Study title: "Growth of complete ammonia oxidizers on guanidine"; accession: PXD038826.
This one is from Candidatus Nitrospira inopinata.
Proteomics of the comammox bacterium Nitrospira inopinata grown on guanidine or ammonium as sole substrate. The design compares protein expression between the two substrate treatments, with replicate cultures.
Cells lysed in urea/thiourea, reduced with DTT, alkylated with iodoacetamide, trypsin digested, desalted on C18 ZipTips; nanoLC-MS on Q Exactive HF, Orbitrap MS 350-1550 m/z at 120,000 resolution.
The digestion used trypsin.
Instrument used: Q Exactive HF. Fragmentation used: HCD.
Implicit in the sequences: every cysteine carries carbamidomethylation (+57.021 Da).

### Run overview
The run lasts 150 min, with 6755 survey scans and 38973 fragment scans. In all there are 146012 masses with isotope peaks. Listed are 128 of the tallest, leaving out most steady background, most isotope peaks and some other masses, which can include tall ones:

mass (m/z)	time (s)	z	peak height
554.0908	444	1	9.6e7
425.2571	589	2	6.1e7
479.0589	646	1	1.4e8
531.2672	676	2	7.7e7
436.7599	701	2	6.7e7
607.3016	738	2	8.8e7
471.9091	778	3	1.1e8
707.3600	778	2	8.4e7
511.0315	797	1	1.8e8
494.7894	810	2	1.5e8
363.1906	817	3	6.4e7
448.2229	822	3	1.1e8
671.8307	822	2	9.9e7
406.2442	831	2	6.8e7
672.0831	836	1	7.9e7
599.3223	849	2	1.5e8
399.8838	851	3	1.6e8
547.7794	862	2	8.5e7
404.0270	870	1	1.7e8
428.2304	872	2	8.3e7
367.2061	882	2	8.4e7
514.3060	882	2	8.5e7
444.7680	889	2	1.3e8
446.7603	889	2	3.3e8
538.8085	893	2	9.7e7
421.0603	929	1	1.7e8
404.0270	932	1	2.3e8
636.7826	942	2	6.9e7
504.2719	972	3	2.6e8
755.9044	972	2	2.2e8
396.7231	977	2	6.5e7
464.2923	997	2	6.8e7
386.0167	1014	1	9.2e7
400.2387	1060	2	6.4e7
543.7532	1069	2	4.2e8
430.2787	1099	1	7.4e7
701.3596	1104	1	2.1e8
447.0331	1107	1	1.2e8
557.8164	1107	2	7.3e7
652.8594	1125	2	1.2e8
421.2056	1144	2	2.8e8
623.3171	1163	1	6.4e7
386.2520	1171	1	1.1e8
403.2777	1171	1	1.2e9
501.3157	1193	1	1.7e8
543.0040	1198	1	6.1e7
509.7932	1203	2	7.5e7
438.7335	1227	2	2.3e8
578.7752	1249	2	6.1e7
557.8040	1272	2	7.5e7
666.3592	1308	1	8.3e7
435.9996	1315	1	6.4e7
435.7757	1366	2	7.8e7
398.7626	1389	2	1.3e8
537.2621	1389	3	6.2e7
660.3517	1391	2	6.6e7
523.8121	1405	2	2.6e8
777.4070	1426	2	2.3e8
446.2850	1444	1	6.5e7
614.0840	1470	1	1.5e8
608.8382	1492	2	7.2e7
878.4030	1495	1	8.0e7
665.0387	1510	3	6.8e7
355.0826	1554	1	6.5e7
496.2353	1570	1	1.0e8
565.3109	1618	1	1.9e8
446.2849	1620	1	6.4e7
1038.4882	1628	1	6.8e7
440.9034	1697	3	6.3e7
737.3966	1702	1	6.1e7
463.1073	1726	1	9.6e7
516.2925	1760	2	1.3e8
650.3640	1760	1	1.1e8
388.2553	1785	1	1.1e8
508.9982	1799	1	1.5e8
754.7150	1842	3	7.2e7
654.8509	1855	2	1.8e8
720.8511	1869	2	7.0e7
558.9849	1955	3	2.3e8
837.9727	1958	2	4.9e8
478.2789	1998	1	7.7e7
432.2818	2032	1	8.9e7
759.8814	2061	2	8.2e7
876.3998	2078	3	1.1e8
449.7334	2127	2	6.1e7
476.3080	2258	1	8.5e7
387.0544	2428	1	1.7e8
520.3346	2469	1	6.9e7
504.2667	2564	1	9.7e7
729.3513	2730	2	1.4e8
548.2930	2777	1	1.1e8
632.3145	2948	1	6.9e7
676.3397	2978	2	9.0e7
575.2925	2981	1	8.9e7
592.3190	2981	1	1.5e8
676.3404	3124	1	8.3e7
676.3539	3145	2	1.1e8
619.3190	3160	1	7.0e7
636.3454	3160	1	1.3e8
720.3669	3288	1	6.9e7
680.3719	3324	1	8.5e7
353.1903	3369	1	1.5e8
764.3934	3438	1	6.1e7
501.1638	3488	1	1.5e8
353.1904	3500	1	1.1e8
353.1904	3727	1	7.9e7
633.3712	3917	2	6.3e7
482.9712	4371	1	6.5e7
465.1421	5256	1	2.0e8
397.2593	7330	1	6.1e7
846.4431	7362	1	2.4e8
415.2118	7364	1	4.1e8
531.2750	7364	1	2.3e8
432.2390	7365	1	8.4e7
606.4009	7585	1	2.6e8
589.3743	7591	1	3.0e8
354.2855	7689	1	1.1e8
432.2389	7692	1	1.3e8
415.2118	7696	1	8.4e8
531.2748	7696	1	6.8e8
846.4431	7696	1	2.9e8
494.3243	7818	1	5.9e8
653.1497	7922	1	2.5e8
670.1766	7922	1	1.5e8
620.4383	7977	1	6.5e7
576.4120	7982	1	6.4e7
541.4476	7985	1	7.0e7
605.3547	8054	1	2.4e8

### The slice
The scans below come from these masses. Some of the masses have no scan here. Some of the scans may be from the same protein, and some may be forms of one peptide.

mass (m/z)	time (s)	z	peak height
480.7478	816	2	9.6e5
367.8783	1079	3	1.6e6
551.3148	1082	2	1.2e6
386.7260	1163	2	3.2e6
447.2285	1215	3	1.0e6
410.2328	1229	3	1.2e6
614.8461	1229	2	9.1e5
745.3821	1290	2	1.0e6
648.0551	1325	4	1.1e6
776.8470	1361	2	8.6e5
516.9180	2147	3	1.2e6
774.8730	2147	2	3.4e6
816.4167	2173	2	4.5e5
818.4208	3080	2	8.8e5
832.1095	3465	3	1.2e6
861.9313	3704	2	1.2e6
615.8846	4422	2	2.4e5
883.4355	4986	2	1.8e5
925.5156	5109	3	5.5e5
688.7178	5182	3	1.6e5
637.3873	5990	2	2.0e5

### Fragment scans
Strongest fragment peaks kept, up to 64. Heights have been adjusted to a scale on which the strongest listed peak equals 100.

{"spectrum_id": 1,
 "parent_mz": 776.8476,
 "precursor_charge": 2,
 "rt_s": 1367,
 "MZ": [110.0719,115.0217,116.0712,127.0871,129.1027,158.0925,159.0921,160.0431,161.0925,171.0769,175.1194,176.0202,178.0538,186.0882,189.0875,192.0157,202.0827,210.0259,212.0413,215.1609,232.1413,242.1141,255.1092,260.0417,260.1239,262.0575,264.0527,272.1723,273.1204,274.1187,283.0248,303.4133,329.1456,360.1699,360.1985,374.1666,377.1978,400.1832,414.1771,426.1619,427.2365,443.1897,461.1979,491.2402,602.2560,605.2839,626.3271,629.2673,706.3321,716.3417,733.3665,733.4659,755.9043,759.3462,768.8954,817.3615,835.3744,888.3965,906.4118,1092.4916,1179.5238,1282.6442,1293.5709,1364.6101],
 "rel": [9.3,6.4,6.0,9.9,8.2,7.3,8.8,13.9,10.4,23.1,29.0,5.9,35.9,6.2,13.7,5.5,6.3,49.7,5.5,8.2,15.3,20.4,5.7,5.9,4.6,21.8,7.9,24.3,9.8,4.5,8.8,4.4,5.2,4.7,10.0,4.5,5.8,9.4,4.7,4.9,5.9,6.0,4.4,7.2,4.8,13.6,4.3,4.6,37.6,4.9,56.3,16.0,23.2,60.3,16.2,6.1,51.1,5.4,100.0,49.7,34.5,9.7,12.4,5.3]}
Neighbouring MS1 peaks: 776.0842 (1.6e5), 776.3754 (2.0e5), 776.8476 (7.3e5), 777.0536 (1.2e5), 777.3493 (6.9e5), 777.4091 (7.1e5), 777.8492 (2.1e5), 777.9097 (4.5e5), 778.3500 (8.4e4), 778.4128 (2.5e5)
Proposed sequence: TSANSWAETNMQGR (confidence 0.99)
Protein: ABC-type uncharacterized transport system domain-containing protein (NITINOP_1700, A0A0S4KQF7, Candidatus Nitrospira)
Identified fragments: y1+ 175.12, y2+ 232.14, y3+ 360.20, y4+ 491.24, y5+ 605.28, y6+ 706.33, y7+ 835.37, y8+ 906.41, y9+ 1092.49, y10+ 1179.52, y11+ 1293.57, y12+ 1364.61, b2+ 189.09, b3+ 260.12, b4+ 374.17, b5+ 461.20, y1-NH3+ 158.09, y7-H2O+ 817.36, y8-H2O+ 888.40, b2-H2O+ 171.08, b3-H2O+ 242.11, b5-H2O+ 443.19, b6-H2O+ 629.27, a2+ 161.09, AN internal 186.09, NS internal 202.08, SAN-H2O internal 255.11, SAN internal 273.12, SW internal 274.12, imm(W) 159.09

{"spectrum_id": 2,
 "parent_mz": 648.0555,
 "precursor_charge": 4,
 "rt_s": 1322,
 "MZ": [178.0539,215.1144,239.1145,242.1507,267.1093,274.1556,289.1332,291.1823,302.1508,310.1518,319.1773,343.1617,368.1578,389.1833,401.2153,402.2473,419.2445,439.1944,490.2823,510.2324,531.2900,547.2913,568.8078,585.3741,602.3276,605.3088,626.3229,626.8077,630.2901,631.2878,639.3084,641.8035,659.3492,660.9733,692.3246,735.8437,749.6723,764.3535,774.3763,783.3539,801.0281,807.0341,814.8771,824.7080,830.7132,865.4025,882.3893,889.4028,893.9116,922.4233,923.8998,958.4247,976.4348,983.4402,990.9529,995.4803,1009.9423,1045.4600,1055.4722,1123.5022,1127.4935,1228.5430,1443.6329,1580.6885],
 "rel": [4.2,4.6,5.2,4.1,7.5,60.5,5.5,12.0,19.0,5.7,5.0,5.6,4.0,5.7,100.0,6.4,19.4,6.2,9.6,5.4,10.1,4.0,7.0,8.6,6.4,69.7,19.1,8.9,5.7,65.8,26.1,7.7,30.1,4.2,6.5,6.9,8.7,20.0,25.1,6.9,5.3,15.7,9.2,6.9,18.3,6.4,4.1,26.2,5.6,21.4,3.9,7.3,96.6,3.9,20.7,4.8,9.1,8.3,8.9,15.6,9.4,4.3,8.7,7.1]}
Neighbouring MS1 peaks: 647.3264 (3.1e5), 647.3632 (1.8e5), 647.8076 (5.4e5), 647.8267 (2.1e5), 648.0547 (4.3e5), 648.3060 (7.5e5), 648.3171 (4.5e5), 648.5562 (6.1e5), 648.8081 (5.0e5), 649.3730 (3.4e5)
Proposed sequence: VAATHEHGGTTGSTGWGYRFDPER (confidence 0.99)
Protein: phenylalanine--tRNA ligase (pheS, A0A0S4KSV1, Candidatus Nitrospira)
Identified fragments: y3+ 401.22, y10++ 641.80, y11++ 692.32, y12++ 735.84, y13++ 764.35, y14++ 814.88, y15++ 865.40, y16++ 893.91, y17++ 922.42, y18++ 990.95, y18+++ 660.97, y19++ 1055.47, y20+++ 749.67, y21+++ 783.35, y22+++ 807.03, y23+++ 830.71, b3+ 242.15, ATH internal 310.15, THE internal 368.16, ATHE internal 439.19

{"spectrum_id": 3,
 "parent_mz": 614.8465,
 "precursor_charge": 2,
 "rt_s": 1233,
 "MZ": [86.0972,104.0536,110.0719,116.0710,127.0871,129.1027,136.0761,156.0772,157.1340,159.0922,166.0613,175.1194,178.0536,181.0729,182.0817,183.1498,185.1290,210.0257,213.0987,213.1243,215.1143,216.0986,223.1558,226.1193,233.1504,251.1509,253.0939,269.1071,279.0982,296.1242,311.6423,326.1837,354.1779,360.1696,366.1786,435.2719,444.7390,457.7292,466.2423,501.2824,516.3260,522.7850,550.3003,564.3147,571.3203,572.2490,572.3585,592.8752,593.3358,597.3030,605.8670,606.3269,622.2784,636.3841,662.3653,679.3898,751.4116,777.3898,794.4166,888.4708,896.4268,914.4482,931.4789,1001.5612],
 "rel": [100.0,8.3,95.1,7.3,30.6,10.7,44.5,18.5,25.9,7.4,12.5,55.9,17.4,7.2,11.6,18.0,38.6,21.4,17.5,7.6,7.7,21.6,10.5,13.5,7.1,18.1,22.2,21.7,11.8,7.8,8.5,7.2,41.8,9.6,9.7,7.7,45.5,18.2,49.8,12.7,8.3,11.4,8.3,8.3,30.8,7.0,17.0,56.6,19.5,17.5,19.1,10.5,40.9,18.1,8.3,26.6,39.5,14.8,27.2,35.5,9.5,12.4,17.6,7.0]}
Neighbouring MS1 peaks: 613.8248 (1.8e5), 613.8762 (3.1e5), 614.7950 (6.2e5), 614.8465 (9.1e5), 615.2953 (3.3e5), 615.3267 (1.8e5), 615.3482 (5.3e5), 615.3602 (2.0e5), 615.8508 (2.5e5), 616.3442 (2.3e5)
Proposed sequence: ALIHDYAVK(carb)R (confidence 0.85); or other (confidence 0.15)
Protein: phenylalanine--tRNA ligase (pheS, A0A0S4KSV1, Candidatus Nitrospira)
Identified fragments: y1+ 175.12, y4+ 516.33, y5+ 679.39, y6+ 794.42, y7+ 931.48, y7++ 466.24, y8++ 522.79, b2+ 185.13, b4+ 435.27, b5+ 550.30, y5-NH3+ 662.37, y6-NH3+ 777.39, y7-NH3+ 914.45, y7-NH3++ 457.73, a2+ 157.13, p-NH3++ 606.33, IH-CO internal 223.16, IH internal 251.15, HD internal 253.09, DY internal 279.10, IHD internal 366.18, imm(L/I) 86.10, imm(H) 110.07, imm(Y) 136.08

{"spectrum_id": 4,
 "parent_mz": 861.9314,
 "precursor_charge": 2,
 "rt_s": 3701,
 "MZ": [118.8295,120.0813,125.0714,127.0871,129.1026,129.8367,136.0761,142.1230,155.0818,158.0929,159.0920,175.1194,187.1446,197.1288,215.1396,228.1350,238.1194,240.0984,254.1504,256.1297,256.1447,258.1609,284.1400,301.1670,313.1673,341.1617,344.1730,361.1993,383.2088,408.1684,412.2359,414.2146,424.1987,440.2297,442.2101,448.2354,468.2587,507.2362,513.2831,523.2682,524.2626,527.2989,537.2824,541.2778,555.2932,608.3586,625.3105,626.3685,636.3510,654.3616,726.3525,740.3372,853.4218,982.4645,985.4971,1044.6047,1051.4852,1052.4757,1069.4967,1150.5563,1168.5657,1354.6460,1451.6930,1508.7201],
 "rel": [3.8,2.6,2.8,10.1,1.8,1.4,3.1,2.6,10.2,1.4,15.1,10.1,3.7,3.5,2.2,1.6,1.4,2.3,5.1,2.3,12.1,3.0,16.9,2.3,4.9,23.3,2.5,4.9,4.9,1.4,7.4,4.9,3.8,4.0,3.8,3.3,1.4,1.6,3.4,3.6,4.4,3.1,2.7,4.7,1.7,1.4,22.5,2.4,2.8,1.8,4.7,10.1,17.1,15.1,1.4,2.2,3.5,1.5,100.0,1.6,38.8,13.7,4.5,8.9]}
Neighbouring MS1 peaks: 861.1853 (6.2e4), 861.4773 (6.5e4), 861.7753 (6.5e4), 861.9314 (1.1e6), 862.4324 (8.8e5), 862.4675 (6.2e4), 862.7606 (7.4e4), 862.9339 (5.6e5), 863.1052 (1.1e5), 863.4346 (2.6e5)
Proposed sequence: LTGPWVSELDTYWR (confidence 0.99)
Protein: STAS domain-containing protein (NITINOP_0168, A0A0S4KPN6, Candidatus Nitrospira)
Identified fragments: y1+ 175.12, y2+ 361.20, y3+ 524.26, y4+ 625.31, y5+ 740.34, y6+ 853.42, y7+ 982.46, y8+ 1069.50, y9+ 1168.57, y10+ 1354.65, y11+ 1451.69, y11++ 726.35, y12+ 1508.72, b2+ 215.14, b5+ 555.29, b6+ 654.36, y1-NH3+ 158.09, y2-NH3+ 344.17, y3-NH3+ 507.24, y8-H2O+ 1051.49, y8-NH3+ 1052.48, y9-H2O+ 1150.56, b2-H2O+ 197.13, b3-H2O+ 254.15, b5-H2O+ 537.28, b6-H2O+ 636.35, a2+ 187.14, a5+ 527.30, a6+ 626.37, GP-CO internal 127.09, GP internal 155.08, TGP-H2O internal 238.12, TGP internal 256.13, PW-CO internal 256.14, PW internal 284.14, GPW internal 341.16, PWV internal 383.21, GPWV internal 440.23, TGPW internal 442.21, imm(Y) 136.08, imm(W) 159.09

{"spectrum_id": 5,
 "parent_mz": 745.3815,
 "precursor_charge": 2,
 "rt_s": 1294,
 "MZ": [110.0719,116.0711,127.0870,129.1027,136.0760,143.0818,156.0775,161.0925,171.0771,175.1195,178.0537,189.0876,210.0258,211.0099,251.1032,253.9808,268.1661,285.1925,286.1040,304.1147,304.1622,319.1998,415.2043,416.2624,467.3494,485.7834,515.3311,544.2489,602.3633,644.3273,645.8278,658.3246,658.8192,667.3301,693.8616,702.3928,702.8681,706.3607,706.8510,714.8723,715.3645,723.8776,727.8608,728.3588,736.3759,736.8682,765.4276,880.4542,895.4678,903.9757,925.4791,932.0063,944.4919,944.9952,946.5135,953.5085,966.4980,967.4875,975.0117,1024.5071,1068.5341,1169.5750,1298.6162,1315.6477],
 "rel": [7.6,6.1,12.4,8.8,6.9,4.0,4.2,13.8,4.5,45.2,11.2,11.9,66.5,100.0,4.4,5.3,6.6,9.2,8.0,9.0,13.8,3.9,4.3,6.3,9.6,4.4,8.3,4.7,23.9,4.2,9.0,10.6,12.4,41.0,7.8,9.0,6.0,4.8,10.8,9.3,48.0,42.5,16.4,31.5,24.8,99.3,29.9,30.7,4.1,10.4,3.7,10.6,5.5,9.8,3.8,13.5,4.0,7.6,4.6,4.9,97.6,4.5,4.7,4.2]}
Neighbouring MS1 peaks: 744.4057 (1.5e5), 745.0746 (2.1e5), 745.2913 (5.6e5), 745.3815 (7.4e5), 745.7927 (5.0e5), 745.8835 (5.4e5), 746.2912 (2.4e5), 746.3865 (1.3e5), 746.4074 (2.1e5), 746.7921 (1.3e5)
Proposed sequence: unidentified

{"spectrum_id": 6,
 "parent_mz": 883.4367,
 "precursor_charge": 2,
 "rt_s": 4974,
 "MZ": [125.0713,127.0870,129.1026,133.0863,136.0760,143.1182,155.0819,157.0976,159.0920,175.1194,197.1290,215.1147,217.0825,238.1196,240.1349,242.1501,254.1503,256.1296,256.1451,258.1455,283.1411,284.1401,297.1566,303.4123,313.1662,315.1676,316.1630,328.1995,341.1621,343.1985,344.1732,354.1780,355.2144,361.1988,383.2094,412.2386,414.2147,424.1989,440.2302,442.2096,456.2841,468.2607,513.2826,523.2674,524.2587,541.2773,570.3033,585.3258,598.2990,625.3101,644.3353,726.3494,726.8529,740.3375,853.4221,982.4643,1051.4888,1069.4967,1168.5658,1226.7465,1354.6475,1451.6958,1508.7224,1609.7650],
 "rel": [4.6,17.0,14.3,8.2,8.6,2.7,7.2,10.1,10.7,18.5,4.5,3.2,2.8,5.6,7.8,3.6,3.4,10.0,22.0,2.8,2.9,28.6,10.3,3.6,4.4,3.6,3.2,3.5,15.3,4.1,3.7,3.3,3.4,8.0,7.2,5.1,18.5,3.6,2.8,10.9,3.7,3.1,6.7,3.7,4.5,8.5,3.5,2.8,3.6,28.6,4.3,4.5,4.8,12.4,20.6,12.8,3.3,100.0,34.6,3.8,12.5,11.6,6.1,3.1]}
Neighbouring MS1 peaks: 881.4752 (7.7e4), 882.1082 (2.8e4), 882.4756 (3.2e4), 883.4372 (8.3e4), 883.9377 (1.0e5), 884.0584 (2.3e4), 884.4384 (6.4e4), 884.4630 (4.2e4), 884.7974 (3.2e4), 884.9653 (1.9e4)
Against scan 4, this peptide measures about 43.01 Da heavier. Shared peaks include that scan's y6+, y7+, y8+, y9+, y10+, y11+, y11++ and y12+. Moved by the same mass: scan 4's b2+ to 258.15, b5+ to 598.30.
Proposed sequence: (carb)-LTGPWVSELDTYWR (confidence 0.85); or other (confidence 0.15)
Protein: STAS domain-containing protein (NITINOP_0168, A0A0S4KPN6, Candidatus Nitrospira)
Identified fragments: y1+ 175.12, y2+ 361.20, y3+ 524.26, y4+ 625.31, y5+ 740.34, y6+ 853.42, y7+ 982.46, y8+ 1069.50, y9+ 1168.57, y10+ 1354.65, y11+ 1451.70, y11++ 726.35, y12+ 1508.72, y13+ 1609.77, b1+ 157.10, b2+ 258.15, b3+ 315.17, b5+ 598.30, y2-NH3+ 344.17, y8-H2O+ 1051.49, b2-H2O+ 240.13, b3-H2O+ 297.16, a1+ 129.10, a5+ 570.30, GP-CO internal 127.09, GP internal 155.08, SE internal 217.08, TGP-H2O internal 238.12, TGP internal 256.13, PW-CO internal 256.15, PW internal 284.14, GPW internal 341.16, PWV internal 383.21, GPWV internal 440.23, TGPW internal 442.21, imm(Y) 136.08, imm(W) 159.09, y11++ M+1 726.85

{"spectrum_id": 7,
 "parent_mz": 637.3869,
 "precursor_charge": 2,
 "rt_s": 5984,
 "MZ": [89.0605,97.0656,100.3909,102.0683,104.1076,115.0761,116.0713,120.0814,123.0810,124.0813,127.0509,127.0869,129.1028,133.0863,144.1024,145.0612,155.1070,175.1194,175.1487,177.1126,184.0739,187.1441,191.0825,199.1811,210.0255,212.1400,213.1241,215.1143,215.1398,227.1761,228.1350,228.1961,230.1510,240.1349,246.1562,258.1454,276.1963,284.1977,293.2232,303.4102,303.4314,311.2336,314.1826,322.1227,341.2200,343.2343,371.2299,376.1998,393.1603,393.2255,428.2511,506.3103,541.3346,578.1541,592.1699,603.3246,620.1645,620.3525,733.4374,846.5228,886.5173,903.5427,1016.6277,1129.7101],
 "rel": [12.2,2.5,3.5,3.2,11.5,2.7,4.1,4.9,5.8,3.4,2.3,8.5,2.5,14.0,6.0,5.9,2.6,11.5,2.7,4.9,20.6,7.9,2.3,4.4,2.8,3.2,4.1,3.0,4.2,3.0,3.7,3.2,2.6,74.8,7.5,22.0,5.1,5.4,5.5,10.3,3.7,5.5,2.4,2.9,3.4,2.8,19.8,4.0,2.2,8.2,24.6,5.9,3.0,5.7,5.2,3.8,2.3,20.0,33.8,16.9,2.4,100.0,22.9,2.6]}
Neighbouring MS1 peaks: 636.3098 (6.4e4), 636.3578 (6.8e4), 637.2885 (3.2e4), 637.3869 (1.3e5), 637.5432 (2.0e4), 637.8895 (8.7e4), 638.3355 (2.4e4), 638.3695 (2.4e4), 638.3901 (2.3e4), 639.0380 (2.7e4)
Proposed sequence: (carb)-TLLGLLNLFAR (confidence 0.90)
Protein: phenylalanine--tRNA ligase (pheS, A0A0S4KSV1, Candidatus Nitrospira)
Identified fragments: y1+ 175.12, y2+ 246.16, y3+ 393.23, y4+ 506.31, y5+ 620.35, y6+ 733.44, y7+ 846.52, y8+ 903.54, y9+ 1016.63, y10+ 1129.71, b1+ 145.06, b2+ 258.15, b3+ 371.23, b4+ 428.25, b5+ 541.33, y3-NH3+ 376.20, y5-NH3+ 603.32, y8-NH3+ 886.52, b2-H2O+ 240.13, a2+ 230.15, a3+ 343.23, LL-CO internal 199.18, LL internal 227.18, LN internal 228.14, LLG internal 284.20, LLN internal 341.22, imm(F) 120.08

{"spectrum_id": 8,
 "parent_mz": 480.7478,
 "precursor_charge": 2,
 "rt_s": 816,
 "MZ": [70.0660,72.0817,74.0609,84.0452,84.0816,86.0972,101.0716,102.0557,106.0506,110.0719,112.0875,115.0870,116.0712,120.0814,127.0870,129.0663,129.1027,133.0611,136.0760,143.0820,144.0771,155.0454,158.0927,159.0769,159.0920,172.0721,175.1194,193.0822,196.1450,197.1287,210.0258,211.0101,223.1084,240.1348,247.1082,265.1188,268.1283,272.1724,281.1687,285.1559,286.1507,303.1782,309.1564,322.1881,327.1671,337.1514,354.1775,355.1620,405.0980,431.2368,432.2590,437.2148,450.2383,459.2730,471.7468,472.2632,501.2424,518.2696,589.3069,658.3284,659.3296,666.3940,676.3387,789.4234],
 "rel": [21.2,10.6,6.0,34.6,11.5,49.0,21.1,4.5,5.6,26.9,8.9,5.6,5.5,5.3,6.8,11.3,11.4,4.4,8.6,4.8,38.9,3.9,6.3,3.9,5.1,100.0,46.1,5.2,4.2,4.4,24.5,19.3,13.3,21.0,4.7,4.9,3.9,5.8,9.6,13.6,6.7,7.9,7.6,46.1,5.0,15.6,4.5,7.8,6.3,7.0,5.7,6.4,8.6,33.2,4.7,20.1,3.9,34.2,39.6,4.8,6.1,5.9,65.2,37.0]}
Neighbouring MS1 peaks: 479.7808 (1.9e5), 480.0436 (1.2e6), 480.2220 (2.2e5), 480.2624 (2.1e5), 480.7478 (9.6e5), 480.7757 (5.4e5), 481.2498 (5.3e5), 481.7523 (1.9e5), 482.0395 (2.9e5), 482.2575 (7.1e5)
Proposed sequence: (carb)-QLSASQQR (confidence 0.90)
Protein: STAS domain-containing protein (NITINOP_0168, A0A0S4KPN6, Candidatus Nitrospira)
Identified fragments: y1+ 175.12, y2+ 303.18, y3+ 431.24, y4+ 518.27, y5+ 589.31, y6+ 676.34, y7+ 789.42, b1+ 172.07, b2+ 285.16, y1-NH3+ 158.09, y2-NH3+ 286.15, y4-NH3+ 501.24, b2-NH3+ 268.13, b3-H2O+ 354.18, b3-NH3+ 355.16, a1+ 144.08, p-H2O++ 471.75, SA internal 159.08, imm(Q-NH3) 84.05, imm(L/I) 86.10, imm(Q) 101.07, imm(R-NH3) 112.09

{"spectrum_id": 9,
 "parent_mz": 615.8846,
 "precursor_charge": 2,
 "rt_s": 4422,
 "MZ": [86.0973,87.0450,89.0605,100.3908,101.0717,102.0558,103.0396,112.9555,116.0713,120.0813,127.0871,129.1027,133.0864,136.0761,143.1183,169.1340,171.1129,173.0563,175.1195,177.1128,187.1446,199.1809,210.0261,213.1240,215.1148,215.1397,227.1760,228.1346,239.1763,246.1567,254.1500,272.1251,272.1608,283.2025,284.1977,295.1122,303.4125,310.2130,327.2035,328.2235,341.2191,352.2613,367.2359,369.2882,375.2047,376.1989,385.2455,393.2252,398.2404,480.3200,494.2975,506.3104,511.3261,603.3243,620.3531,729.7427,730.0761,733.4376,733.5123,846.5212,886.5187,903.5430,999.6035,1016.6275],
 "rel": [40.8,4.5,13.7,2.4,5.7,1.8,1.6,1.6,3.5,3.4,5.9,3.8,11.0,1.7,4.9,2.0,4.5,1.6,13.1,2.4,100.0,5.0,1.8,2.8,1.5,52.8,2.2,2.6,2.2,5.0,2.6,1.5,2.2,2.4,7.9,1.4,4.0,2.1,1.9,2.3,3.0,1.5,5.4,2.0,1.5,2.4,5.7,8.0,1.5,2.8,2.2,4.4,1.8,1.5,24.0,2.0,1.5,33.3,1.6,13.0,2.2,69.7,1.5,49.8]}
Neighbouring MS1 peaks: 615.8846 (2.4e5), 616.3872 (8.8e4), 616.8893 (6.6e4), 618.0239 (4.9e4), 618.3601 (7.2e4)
Compared with scan 7, the neutral mass is about 43.00 Da lighter. Shared peaks include scan 7's y2+, y3+, y4+, y5+, y6+, y7+, y8+ and y9+. Shifted by that mass: that scan's b2+ to 215.14, b3+ to 328.22, b4+ to 385.25.
Proposed sequence: TLLGLLNLFAR (confidence 0.99)
Protein: phenylalanine--tRNA ligase (pheS, A0A0S4KSV1, Candidatus Nitrospira)
Identified fragments: y1+ 175.12, y2+ 246.16, y3+ 393.23, y4+ 506.31, y5+ 620.35, y6+ 733.44, y7+ 846.52, y8+ 903.54, y9+ 1016.63, b2+ 215.14, b3+ 328.22, b4+ 385.25, y3-NH3+ 376.20, y5-NH3+ 603.32, y8-NH3+ 886.52, y9-NH3+ 999.60, b3-H2O+ 310.21, b4-H2O+ 367.24, b5-H2O+ 480.32, a2+ 187.14, LG-CO internal 143.12, LG internal 171.11, LL-CO internal 199.18, LL internal 227.18, LN internal 228.13, LLG internal 284.20, LLN internal 341.22, NLF internal 375.20, GLLN internal 398.24, imm(L/I) 86.10, imm(F) 120.08

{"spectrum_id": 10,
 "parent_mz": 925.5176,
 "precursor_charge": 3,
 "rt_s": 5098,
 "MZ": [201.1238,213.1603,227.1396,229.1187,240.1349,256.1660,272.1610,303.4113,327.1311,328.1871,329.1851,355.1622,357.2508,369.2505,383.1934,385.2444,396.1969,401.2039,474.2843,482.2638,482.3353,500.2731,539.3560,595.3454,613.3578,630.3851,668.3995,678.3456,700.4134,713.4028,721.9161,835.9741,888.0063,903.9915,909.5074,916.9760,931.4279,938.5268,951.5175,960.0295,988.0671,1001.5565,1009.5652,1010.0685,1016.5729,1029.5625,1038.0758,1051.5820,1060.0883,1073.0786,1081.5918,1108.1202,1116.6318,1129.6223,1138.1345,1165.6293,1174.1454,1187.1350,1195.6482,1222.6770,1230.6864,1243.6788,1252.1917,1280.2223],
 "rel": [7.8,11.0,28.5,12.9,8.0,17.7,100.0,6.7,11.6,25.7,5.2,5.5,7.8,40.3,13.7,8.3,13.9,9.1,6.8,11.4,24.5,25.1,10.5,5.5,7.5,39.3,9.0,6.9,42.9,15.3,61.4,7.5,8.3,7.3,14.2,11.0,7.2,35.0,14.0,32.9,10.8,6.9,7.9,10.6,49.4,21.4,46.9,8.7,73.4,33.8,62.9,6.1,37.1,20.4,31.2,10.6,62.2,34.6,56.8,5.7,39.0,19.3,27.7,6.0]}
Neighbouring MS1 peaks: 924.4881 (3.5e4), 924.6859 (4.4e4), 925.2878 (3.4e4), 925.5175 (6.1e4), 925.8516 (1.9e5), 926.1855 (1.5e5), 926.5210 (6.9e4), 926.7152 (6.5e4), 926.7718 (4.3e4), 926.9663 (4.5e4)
Proposed sequence: TAVIDLSGVTFIDAAGK(carb)TLLDRLWR (confidence 0.40); or other (confidence 0.60)
Protein: STAS domain-containing protein (NITINOP_0168, A0A0S4KPN6, Candidatus Nitrospira), if the peptide is right
Identified fragments: y3+ 474.28, y4+ 630.39, y12++ 721.92, y14++ 835.97, y15++ 909.51, y16++ 960.03, y17++ 1009.57, y18++ 1038.08, y19++ 1081.59, y20++ 1138.13, y21++ 1195.65, y22++ 1252.19, b3+ 272.16, b4+ 385.24, b5+ 500.27, b6+ 613.36, b21++ 1073.08, y12-NH3++ 713.40, y16-NH3++ 951.52, y18-NH3++ 1029.56, y20-NH3++ 1129.62, y21-NH3++ 1187.14, y22-NH3++ 1243.68, b5-H2O+ 482.26, b6-H2O+ 595.35, a4+ 357.25, LS internal 201.12, VI internal 213.16, ID internal 229.12, VID internal 328.19, y17++ M+1 1010.07

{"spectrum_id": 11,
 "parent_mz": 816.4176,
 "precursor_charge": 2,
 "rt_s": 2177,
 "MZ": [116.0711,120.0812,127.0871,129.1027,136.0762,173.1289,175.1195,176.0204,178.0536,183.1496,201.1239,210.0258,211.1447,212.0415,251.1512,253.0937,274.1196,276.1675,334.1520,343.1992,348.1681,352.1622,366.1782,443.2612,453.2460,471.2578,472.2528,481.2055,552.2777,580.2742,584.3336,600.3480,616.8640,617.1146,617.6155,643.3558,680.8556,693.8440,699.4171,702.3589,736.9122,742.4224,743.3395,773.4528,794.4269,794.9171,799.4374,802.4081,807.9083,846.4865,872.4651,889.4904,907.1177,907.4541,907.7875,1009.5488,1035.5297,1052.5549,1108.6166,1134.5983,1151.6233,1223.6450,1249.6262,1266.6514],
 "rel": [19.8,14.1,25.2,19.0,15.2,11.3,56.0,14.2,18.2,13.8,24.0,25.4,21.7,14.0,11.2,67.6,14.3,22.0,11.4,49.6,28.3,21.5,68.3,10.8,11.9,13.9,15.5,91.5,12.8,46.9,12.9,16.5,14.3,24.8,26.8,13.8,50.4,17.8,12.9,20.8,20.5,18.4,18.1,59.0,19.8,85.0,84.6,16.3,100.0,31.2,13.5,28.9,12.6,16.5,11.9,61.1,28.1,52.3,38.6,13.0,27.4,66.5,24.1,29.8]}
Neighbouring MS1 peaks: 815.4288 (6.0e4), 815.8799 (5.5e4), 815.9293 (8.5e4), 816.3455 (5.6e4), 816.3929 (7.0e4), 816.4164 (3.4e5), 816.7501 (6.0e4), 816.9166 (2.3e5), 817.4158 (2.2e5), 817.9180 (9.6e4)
Proposed sequence: DIHDVYFVK(carb)EPAR (confidence 0.80); or other (confidence 0.20)
Protein: phenylalanine--tRNA ligase (pheS, A0A0S4KSV1, Candidatus Nitrospira), if the peptide is right
Identified fragments: y1+ 175.12, y4+ 472.25, y5+ 643.36, y6+ 742.42, y7+ 889.49, y8+ 1052.55, y9+ 1151.62, y10+ 1266.65, y11++ 702.36, b3+ 366.18, b4+ 481.21, b5+ 580.27, b6+ 743.34, b11++ 693.84, y7-NH3+ 872.47, y8-NH3+ 1035.53, y9-NH3+ 1134.60, y10-NH3+ 1249.63, b3-H2O+ 348.17, a2+ 201.12, a5+ 552.28, p-NH3++ 807.91, IH internal 251.15, HD internal 253.09, HDV internal 352.16, imm(F) 120.08, imm(Y) 136.08

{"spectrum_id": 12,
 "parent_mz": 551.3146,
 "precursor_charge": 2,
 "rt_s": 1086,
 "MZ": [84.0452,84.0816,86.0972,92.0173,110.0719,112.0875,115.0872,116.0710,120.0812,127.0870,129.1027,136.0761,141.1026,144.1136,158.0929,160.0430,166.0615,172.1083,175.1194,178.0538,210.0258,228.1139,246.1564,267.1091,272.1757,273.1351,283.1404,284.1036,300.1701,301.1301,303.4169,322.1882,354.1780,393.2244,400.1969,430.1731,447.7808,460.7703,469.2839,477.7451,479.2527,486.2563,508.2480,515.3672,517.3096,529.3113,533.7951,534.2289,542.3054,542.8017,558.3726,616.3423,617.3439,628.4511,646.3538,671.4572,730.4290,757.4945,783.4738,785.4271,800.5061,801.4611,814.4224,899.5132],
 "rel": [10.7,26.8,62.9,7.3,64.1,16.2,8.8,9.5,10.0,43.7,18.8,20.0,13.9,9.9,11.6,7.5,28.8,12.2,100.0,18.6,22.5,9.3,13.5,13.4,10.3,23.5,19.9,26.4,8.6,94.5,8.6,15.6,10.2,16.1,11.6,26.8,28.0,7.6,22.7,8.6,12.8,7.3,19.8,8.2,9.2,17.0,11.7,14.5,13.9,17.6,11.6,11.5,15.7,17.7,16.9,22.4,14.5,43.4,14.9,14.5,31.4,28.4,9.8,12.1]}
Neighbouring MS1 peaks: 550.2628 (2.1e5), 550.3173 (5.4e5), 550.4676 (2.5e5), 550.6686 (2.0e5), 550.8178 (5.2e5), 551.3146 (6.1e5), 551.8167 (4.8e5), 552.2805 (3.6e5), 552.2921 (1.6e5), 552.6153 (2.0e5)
Proposed sequence: LWREGATLR (confidence 0.99)
Protein: STAS domain-containing protein (NITINOP_0168, A0A0S4KPN6, Candidatus Nitrospira)
Identified fragments: y1+ 175.12, y5+ 517.31, y6+ 646.35, b2+ 300.17, b7+ 814.42, y1-NH3+ 158.09, y7-NH3+ 785.43, y8-NH3++ 486.26, a2+ 272.18, p-H2O++ 542.31, p-NH3++ 542.80, imm(E-H2O) 84.05, imm(L/I) 86.10, imm(R-NH3) 112.09

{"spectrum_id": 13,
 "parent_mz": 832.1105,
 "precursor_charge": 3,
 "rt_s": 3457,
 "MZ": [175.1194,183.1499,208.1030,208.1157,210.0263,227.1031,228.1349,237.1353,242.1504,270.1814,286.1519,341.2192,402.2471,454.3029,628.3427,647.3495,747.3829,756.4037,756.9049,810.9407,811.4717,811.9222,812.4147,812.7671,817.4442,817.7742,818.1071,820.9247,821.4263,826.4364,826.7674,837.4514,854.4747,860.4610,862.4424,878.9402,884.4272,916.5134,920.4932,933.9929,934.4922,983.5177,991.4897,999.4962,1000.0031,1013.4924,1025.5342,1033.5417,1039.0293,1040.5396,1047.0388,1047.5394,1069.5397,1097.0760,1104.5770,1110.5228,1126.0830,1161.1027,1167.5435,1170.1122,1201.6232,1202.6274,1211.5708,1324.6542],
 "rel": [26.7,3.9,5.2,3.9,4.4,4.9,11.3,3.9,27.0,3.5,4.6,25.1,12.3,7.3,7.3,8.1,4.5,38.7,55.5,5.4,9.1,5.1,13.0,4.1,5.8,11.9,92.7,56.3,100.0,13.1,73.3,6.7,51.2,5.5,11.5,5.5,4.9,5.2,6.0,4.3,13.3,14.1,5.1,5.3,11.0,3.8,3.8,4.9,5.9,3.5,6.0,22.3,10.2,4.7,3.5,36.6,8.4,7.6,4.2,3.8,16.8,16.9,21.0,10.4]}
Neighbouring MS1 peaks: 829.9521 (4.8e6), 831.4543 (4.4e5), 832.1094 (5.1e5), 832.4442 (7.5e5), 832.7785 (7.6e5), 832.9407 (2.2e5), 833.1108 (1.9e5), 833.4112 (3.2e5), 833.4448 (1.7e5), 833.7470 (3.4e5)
Proposed sequence: (carb)-ALLRELDEGPRPLESFPEVQR (confidence 0.75); or other (confidence 0.25)
Protein: phenylalanine--tRNA ligase (pheS, A0A0S4KSV1, Candidatus Nitrospira), if the peptide is right
Identified fragments: y1+ 175.12, y3+ 402.25, y5+ 628.34, y7+ 862.44, y8+ 991.49, y9+ 1104.58, y10+ 1201.62, y13++ 756.40, y14++ 820.92, y17++ 999.50, b2+ 228.13, b3+ 341.22, b7+ 854.47, b8+ 983.52, b9+ 1040.54, b11++ 647.35, b15++ 860.46, b16++ 933.99, b18++ 1047.04, y2-NH3+ 286.15, y14-H2O++ 811.92, y14-NH3++ 812.41, b7-NH3+ 837.45, p-NH3+++ 826.44, y13++ M+1 756.90, y14++ M+1 821.43, y17++ M+1 1000.00, y10+ M+1 1202.63

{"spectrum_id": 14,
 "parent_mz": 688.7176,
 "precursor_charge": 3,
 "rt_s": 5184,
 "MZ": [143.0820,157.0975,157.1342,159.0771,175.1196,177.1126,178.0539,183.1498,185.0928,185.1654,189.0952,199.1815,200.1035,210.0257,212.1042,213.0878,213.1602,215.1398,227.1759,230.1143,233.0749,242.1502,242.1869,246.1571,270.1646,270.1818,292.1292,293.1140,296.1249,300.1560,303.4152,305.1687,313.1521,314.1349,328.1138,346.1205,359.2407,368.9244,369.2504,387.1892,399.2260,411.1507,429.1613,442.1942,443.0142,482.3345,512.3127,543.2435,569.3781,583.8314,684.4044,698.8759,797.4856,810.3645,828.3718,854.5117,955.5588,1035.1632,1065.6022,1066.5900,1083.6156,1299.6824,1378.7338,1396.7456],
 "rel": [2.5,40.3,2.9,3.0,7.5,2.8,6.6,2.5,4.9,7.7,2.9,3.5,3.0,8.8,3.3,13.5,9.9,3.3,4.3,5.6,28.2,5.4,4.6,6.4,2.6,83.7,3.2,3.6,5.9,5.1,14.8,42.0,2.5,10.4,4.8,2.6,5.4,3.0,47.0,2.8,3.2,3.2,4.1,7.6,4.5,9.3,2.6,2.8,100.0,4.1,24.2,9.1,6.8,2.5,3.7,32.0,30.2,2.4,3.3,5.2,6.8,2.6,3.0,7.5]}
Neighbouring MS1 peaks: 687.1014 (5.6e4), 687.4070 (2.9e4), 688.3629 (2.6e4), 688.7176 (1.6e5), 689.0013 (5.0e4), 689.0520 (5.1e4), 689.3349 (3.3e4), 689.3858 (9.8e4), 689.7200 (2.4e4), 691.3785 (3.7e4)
Proposed sequence: (carb)-LLVLADPDTQTGLDPLLAR (confidence 0.90)
Protein: ABC-type uncharacterized transport system domain-containing protein (NITINOP_1700, A0A0S4KQF7, Candidatus Nitrospira)
Identified fragments: y1+ 175.12, y2+ 246.16, y3+ 359.24, y5+ 569.38, y6+ 684.40, y7+ 797.49, y8+ 854.51, y9+ 955.56, y10+ 1083.62, y12+ 1299.68, y13+ 1396.75, y13++ 698.88, b1+ 157.10, b2+ 270.18, b3+ 369.25, b4+ 482.33, y10-H2O+ 1065.60, y10-NH3+ 1066.59, y11-H2O++ 583.83, y13-H2O+ 1378.73, a2+ 242.19, TG internal 159.08, DP-CO internal 185.09, LV-CO internal 185.17, LL-CO internal 199.18, TQ-H2O internal 212.10, DP internal 213.09, LV internal 213.16, LL internal 227.18, TQ internal 230.11, PDT-H2O internal 296.12, LAD internal 300.16, PDT internal 314.13, DPD internal 328.11, TGLD internal 387.19, VLAD internal 399.23, DPDT internal 429.16, PDTQ internal 442.19, PDTQT internal 543.24

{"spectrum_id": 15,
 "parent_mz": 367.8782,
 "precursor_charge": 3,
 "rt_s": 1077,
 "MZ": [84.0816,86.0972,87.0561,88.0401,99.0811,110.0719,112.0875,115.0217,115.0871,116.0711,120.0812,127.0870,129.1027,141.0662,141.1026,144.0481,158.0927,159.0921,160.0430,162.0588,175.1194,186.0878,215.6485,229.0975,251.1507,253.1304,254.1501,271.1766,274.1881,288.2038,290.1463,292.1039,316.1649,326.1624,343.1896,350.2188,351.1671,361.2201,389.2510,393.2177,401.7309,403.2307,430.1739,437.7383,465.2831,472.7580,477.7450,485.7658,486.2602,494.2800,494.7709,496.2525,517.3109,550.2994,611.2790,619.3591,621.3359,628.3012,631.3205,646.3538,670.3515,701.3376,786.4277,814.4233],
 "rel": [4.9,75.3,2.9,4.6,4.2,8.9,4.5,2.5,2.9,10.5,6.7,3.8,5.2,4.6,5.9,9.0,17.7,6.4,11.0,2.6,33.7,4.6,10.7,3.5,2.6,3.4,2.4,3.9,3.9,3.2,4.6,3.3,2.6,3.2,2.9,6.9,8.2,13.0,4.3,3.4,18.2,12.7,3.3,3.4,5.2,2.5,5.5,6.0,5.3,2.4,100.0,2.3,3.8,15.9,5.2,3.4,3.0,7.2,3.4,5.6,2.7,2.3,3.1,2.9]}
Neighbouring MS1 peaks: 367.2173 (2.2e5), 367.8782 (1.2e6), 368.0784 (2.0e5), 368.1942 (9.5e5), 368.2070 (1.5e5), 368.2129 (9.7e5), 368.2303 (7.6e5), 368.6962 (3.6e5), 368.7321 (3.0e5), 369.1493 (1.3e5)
The same neutral mass as scan 12, in a different charge state and at about the same time. Shared peaks include scan 12's b7+, y1+, y5+ and y6+.
Proposed sequence: LWREGATLR (confidence 0.99)
Protein: STAS domain-containing protein (NITINOP_0168, A0A0S4KPN6, Candidatus Nitrospira)
Identified fragments: y1+ 175.12, y2+ 288.20, y3+ 389.25, y5+ 517.31, y6+ 646.35, y7++ 401.73, y8++ 494.77, b7+ 814.42, y1-NH3+ 158.09, y2-NH3+ 271.18, y7-NH3++ 393.22, y8-H2O++ 485.77, y8-NH3++ 486.26, a7+ 786.43, WR internal 343.19, imm(L/I) 86.10, imm(R-NH3) 112.09, imm(W) 159.09

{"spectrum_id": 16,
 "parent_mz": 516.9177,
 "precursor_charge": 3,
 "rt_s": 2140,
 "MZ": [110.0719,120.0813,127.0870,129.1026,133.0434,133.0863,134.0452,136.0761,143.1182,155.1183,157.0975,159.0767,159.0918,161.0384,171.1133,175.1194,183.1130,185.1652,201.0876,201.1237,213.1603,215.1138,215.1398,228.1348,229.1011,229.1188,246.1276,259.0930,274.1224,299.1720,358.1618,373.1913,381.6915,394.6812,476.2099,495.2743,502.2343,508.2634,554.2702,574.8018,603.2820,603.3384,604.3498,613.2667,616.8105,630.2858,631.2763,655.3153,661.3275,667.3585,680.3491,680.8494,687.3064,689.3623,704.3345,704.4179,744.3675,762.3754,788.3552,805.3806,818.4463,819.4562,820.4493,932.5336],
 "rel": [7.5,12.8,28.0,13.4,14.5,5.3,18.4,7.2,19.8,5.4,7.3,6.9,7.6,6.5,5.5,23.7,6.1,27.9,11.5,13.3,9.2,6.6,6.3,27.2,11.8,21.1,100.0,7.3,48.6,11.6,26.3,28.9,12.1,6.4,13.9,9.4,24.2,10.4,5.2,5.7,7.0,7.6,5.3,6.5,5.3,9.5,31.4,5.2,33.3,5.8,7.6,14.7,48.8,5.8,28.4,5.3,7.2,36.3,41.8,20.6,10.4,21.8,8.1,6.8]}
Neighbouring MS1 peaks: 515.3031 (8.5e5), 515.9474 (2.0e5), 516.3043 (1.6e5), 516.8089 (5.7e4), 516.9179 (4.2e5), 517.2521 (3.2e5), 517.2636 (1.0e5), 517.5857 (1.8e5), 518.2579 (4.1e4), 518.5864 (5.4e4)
Proposed sequence: CIVEEITGK(carb)RDAD (confidence 0.90)
Protein: STAS domain-containing protein (NITINOP_0168, A0A0S4KPN6, Candidatus Nitrospira)
Identified fragments: y1+ 134.05, y4+ 476.21, y6+ 704.33, y7+ 805.38, b2+ 274.12, b3+ 373.19, b4+ 502.23, b5+ 631.28, b6+ 744.37, y5-NH3+ 630.29, y6-NH3+ 687.31, y7-NH3+ 788.36, y7-NH3++ 394.68, b5-H2O+ 613.27, a1+ 133.04, a2+ 246.13, a5+ 603.28, TG internal 159.08, IV-CO internal 185.17, VE-CO internal 201.12, IV internal 213.16, IT internal 215.14, VE internal 229.12, EE internal 259.09, VEE internal 358.16

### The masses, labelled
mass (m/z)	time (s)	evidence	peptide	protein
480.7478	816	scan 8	(carb)-QLSASQQR	STAS domain-containing protein (A0A0S4KPN6)
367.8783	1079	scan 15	LWREGATLR	STAS domain-containing protein (A0A0S4KPN6)
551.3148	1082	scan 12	LWREGATLR	STAS domain-containing protein (A0A0S4KPN6)
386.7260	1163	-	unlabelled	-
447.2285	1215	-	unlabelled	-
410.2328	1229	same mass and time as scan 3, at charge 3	ALIHDYAVK(carb)R	pheS
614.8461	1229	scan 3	ALIHDYAVK(carb)R	pheS
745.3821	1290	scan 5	unlabelled	-
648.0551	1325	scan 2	VAATHEHGGTTGSTGWGYRFDPER	pheS
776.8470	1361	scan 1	TSANSWAETNMQGR	ABC-type uncharacterized transport system domain-containing protein (A0A0S4KQF7)
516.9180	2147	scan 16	CIVEEITGK(carb)RDAD	STAS domain-containing protein (A0A0S4KPN6)
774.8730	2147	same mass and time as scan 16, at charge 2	CIVEEITGK(carb)RDAD	STAS domain-containing protein (A0A0S4KPN6)
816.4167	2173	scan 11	DIHDVYFVK(carb)EPAR (uncertain)	pheS, if the peptide is right
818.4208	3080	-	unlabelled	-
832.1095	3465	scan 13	(carb)-ALLRELDEGPRPLESFPEVQR (uncertain)	pheS, if the peptide is right
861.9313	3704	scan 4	LTGPWVSELDTYWR	STAS domain-containing protein (A0A0S4KPN6)
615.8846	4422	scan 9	TLLGLLNLFAR	pheS
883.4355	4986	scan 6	(carb)-LTGPWVSELDTYWR	STAS domain-containing protein (A0A0S4KPN6)
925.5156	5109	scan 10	TAVIDLSGVTFIDAAGK(carb)TLLDRLWR (only a guess)	STAS domain-containing protein (A0A0S4KPN6), if the peptide is right
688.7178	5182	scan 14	(carb)-LLVLADPDTQTGLDPLLAR	ABC-type uncharacterized transport system domain-containing protein (A0A0S4KQF7)
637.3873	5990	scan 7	(carb)-TLLGLLNLFAR	pheS

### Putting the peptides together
- Scans 1 and 14: 2 peptides of ABC-type uncharacterized transport system domain-containing protein (NITINOP_1700, A0A0S4KQF7, Candidatus Nitrospira). These scans cover residues 287-305 and 374-387 of its 507 residues.
- Scans 2, 3, 7 and 9: 3 peptides of phenylalanine--tRNA ligase (pheS, A0A0S4KSV1, Candidatus Nitrospira). These scans cover residues 176-185, 330-353 and 417-427 of its 521 residues. Scans 11 and 13 may belong here too.
- Scans 4, 6, 8, 12, 15 and 16: 4 peptides of STAS domain-containing protein (NITINOP_0168, A0A0S4KPN6, Candidatus Nitrospira). These scans cover residues 23-44, 67-75 and 83-95 of its 95 residues. Scan 10 may belong here too.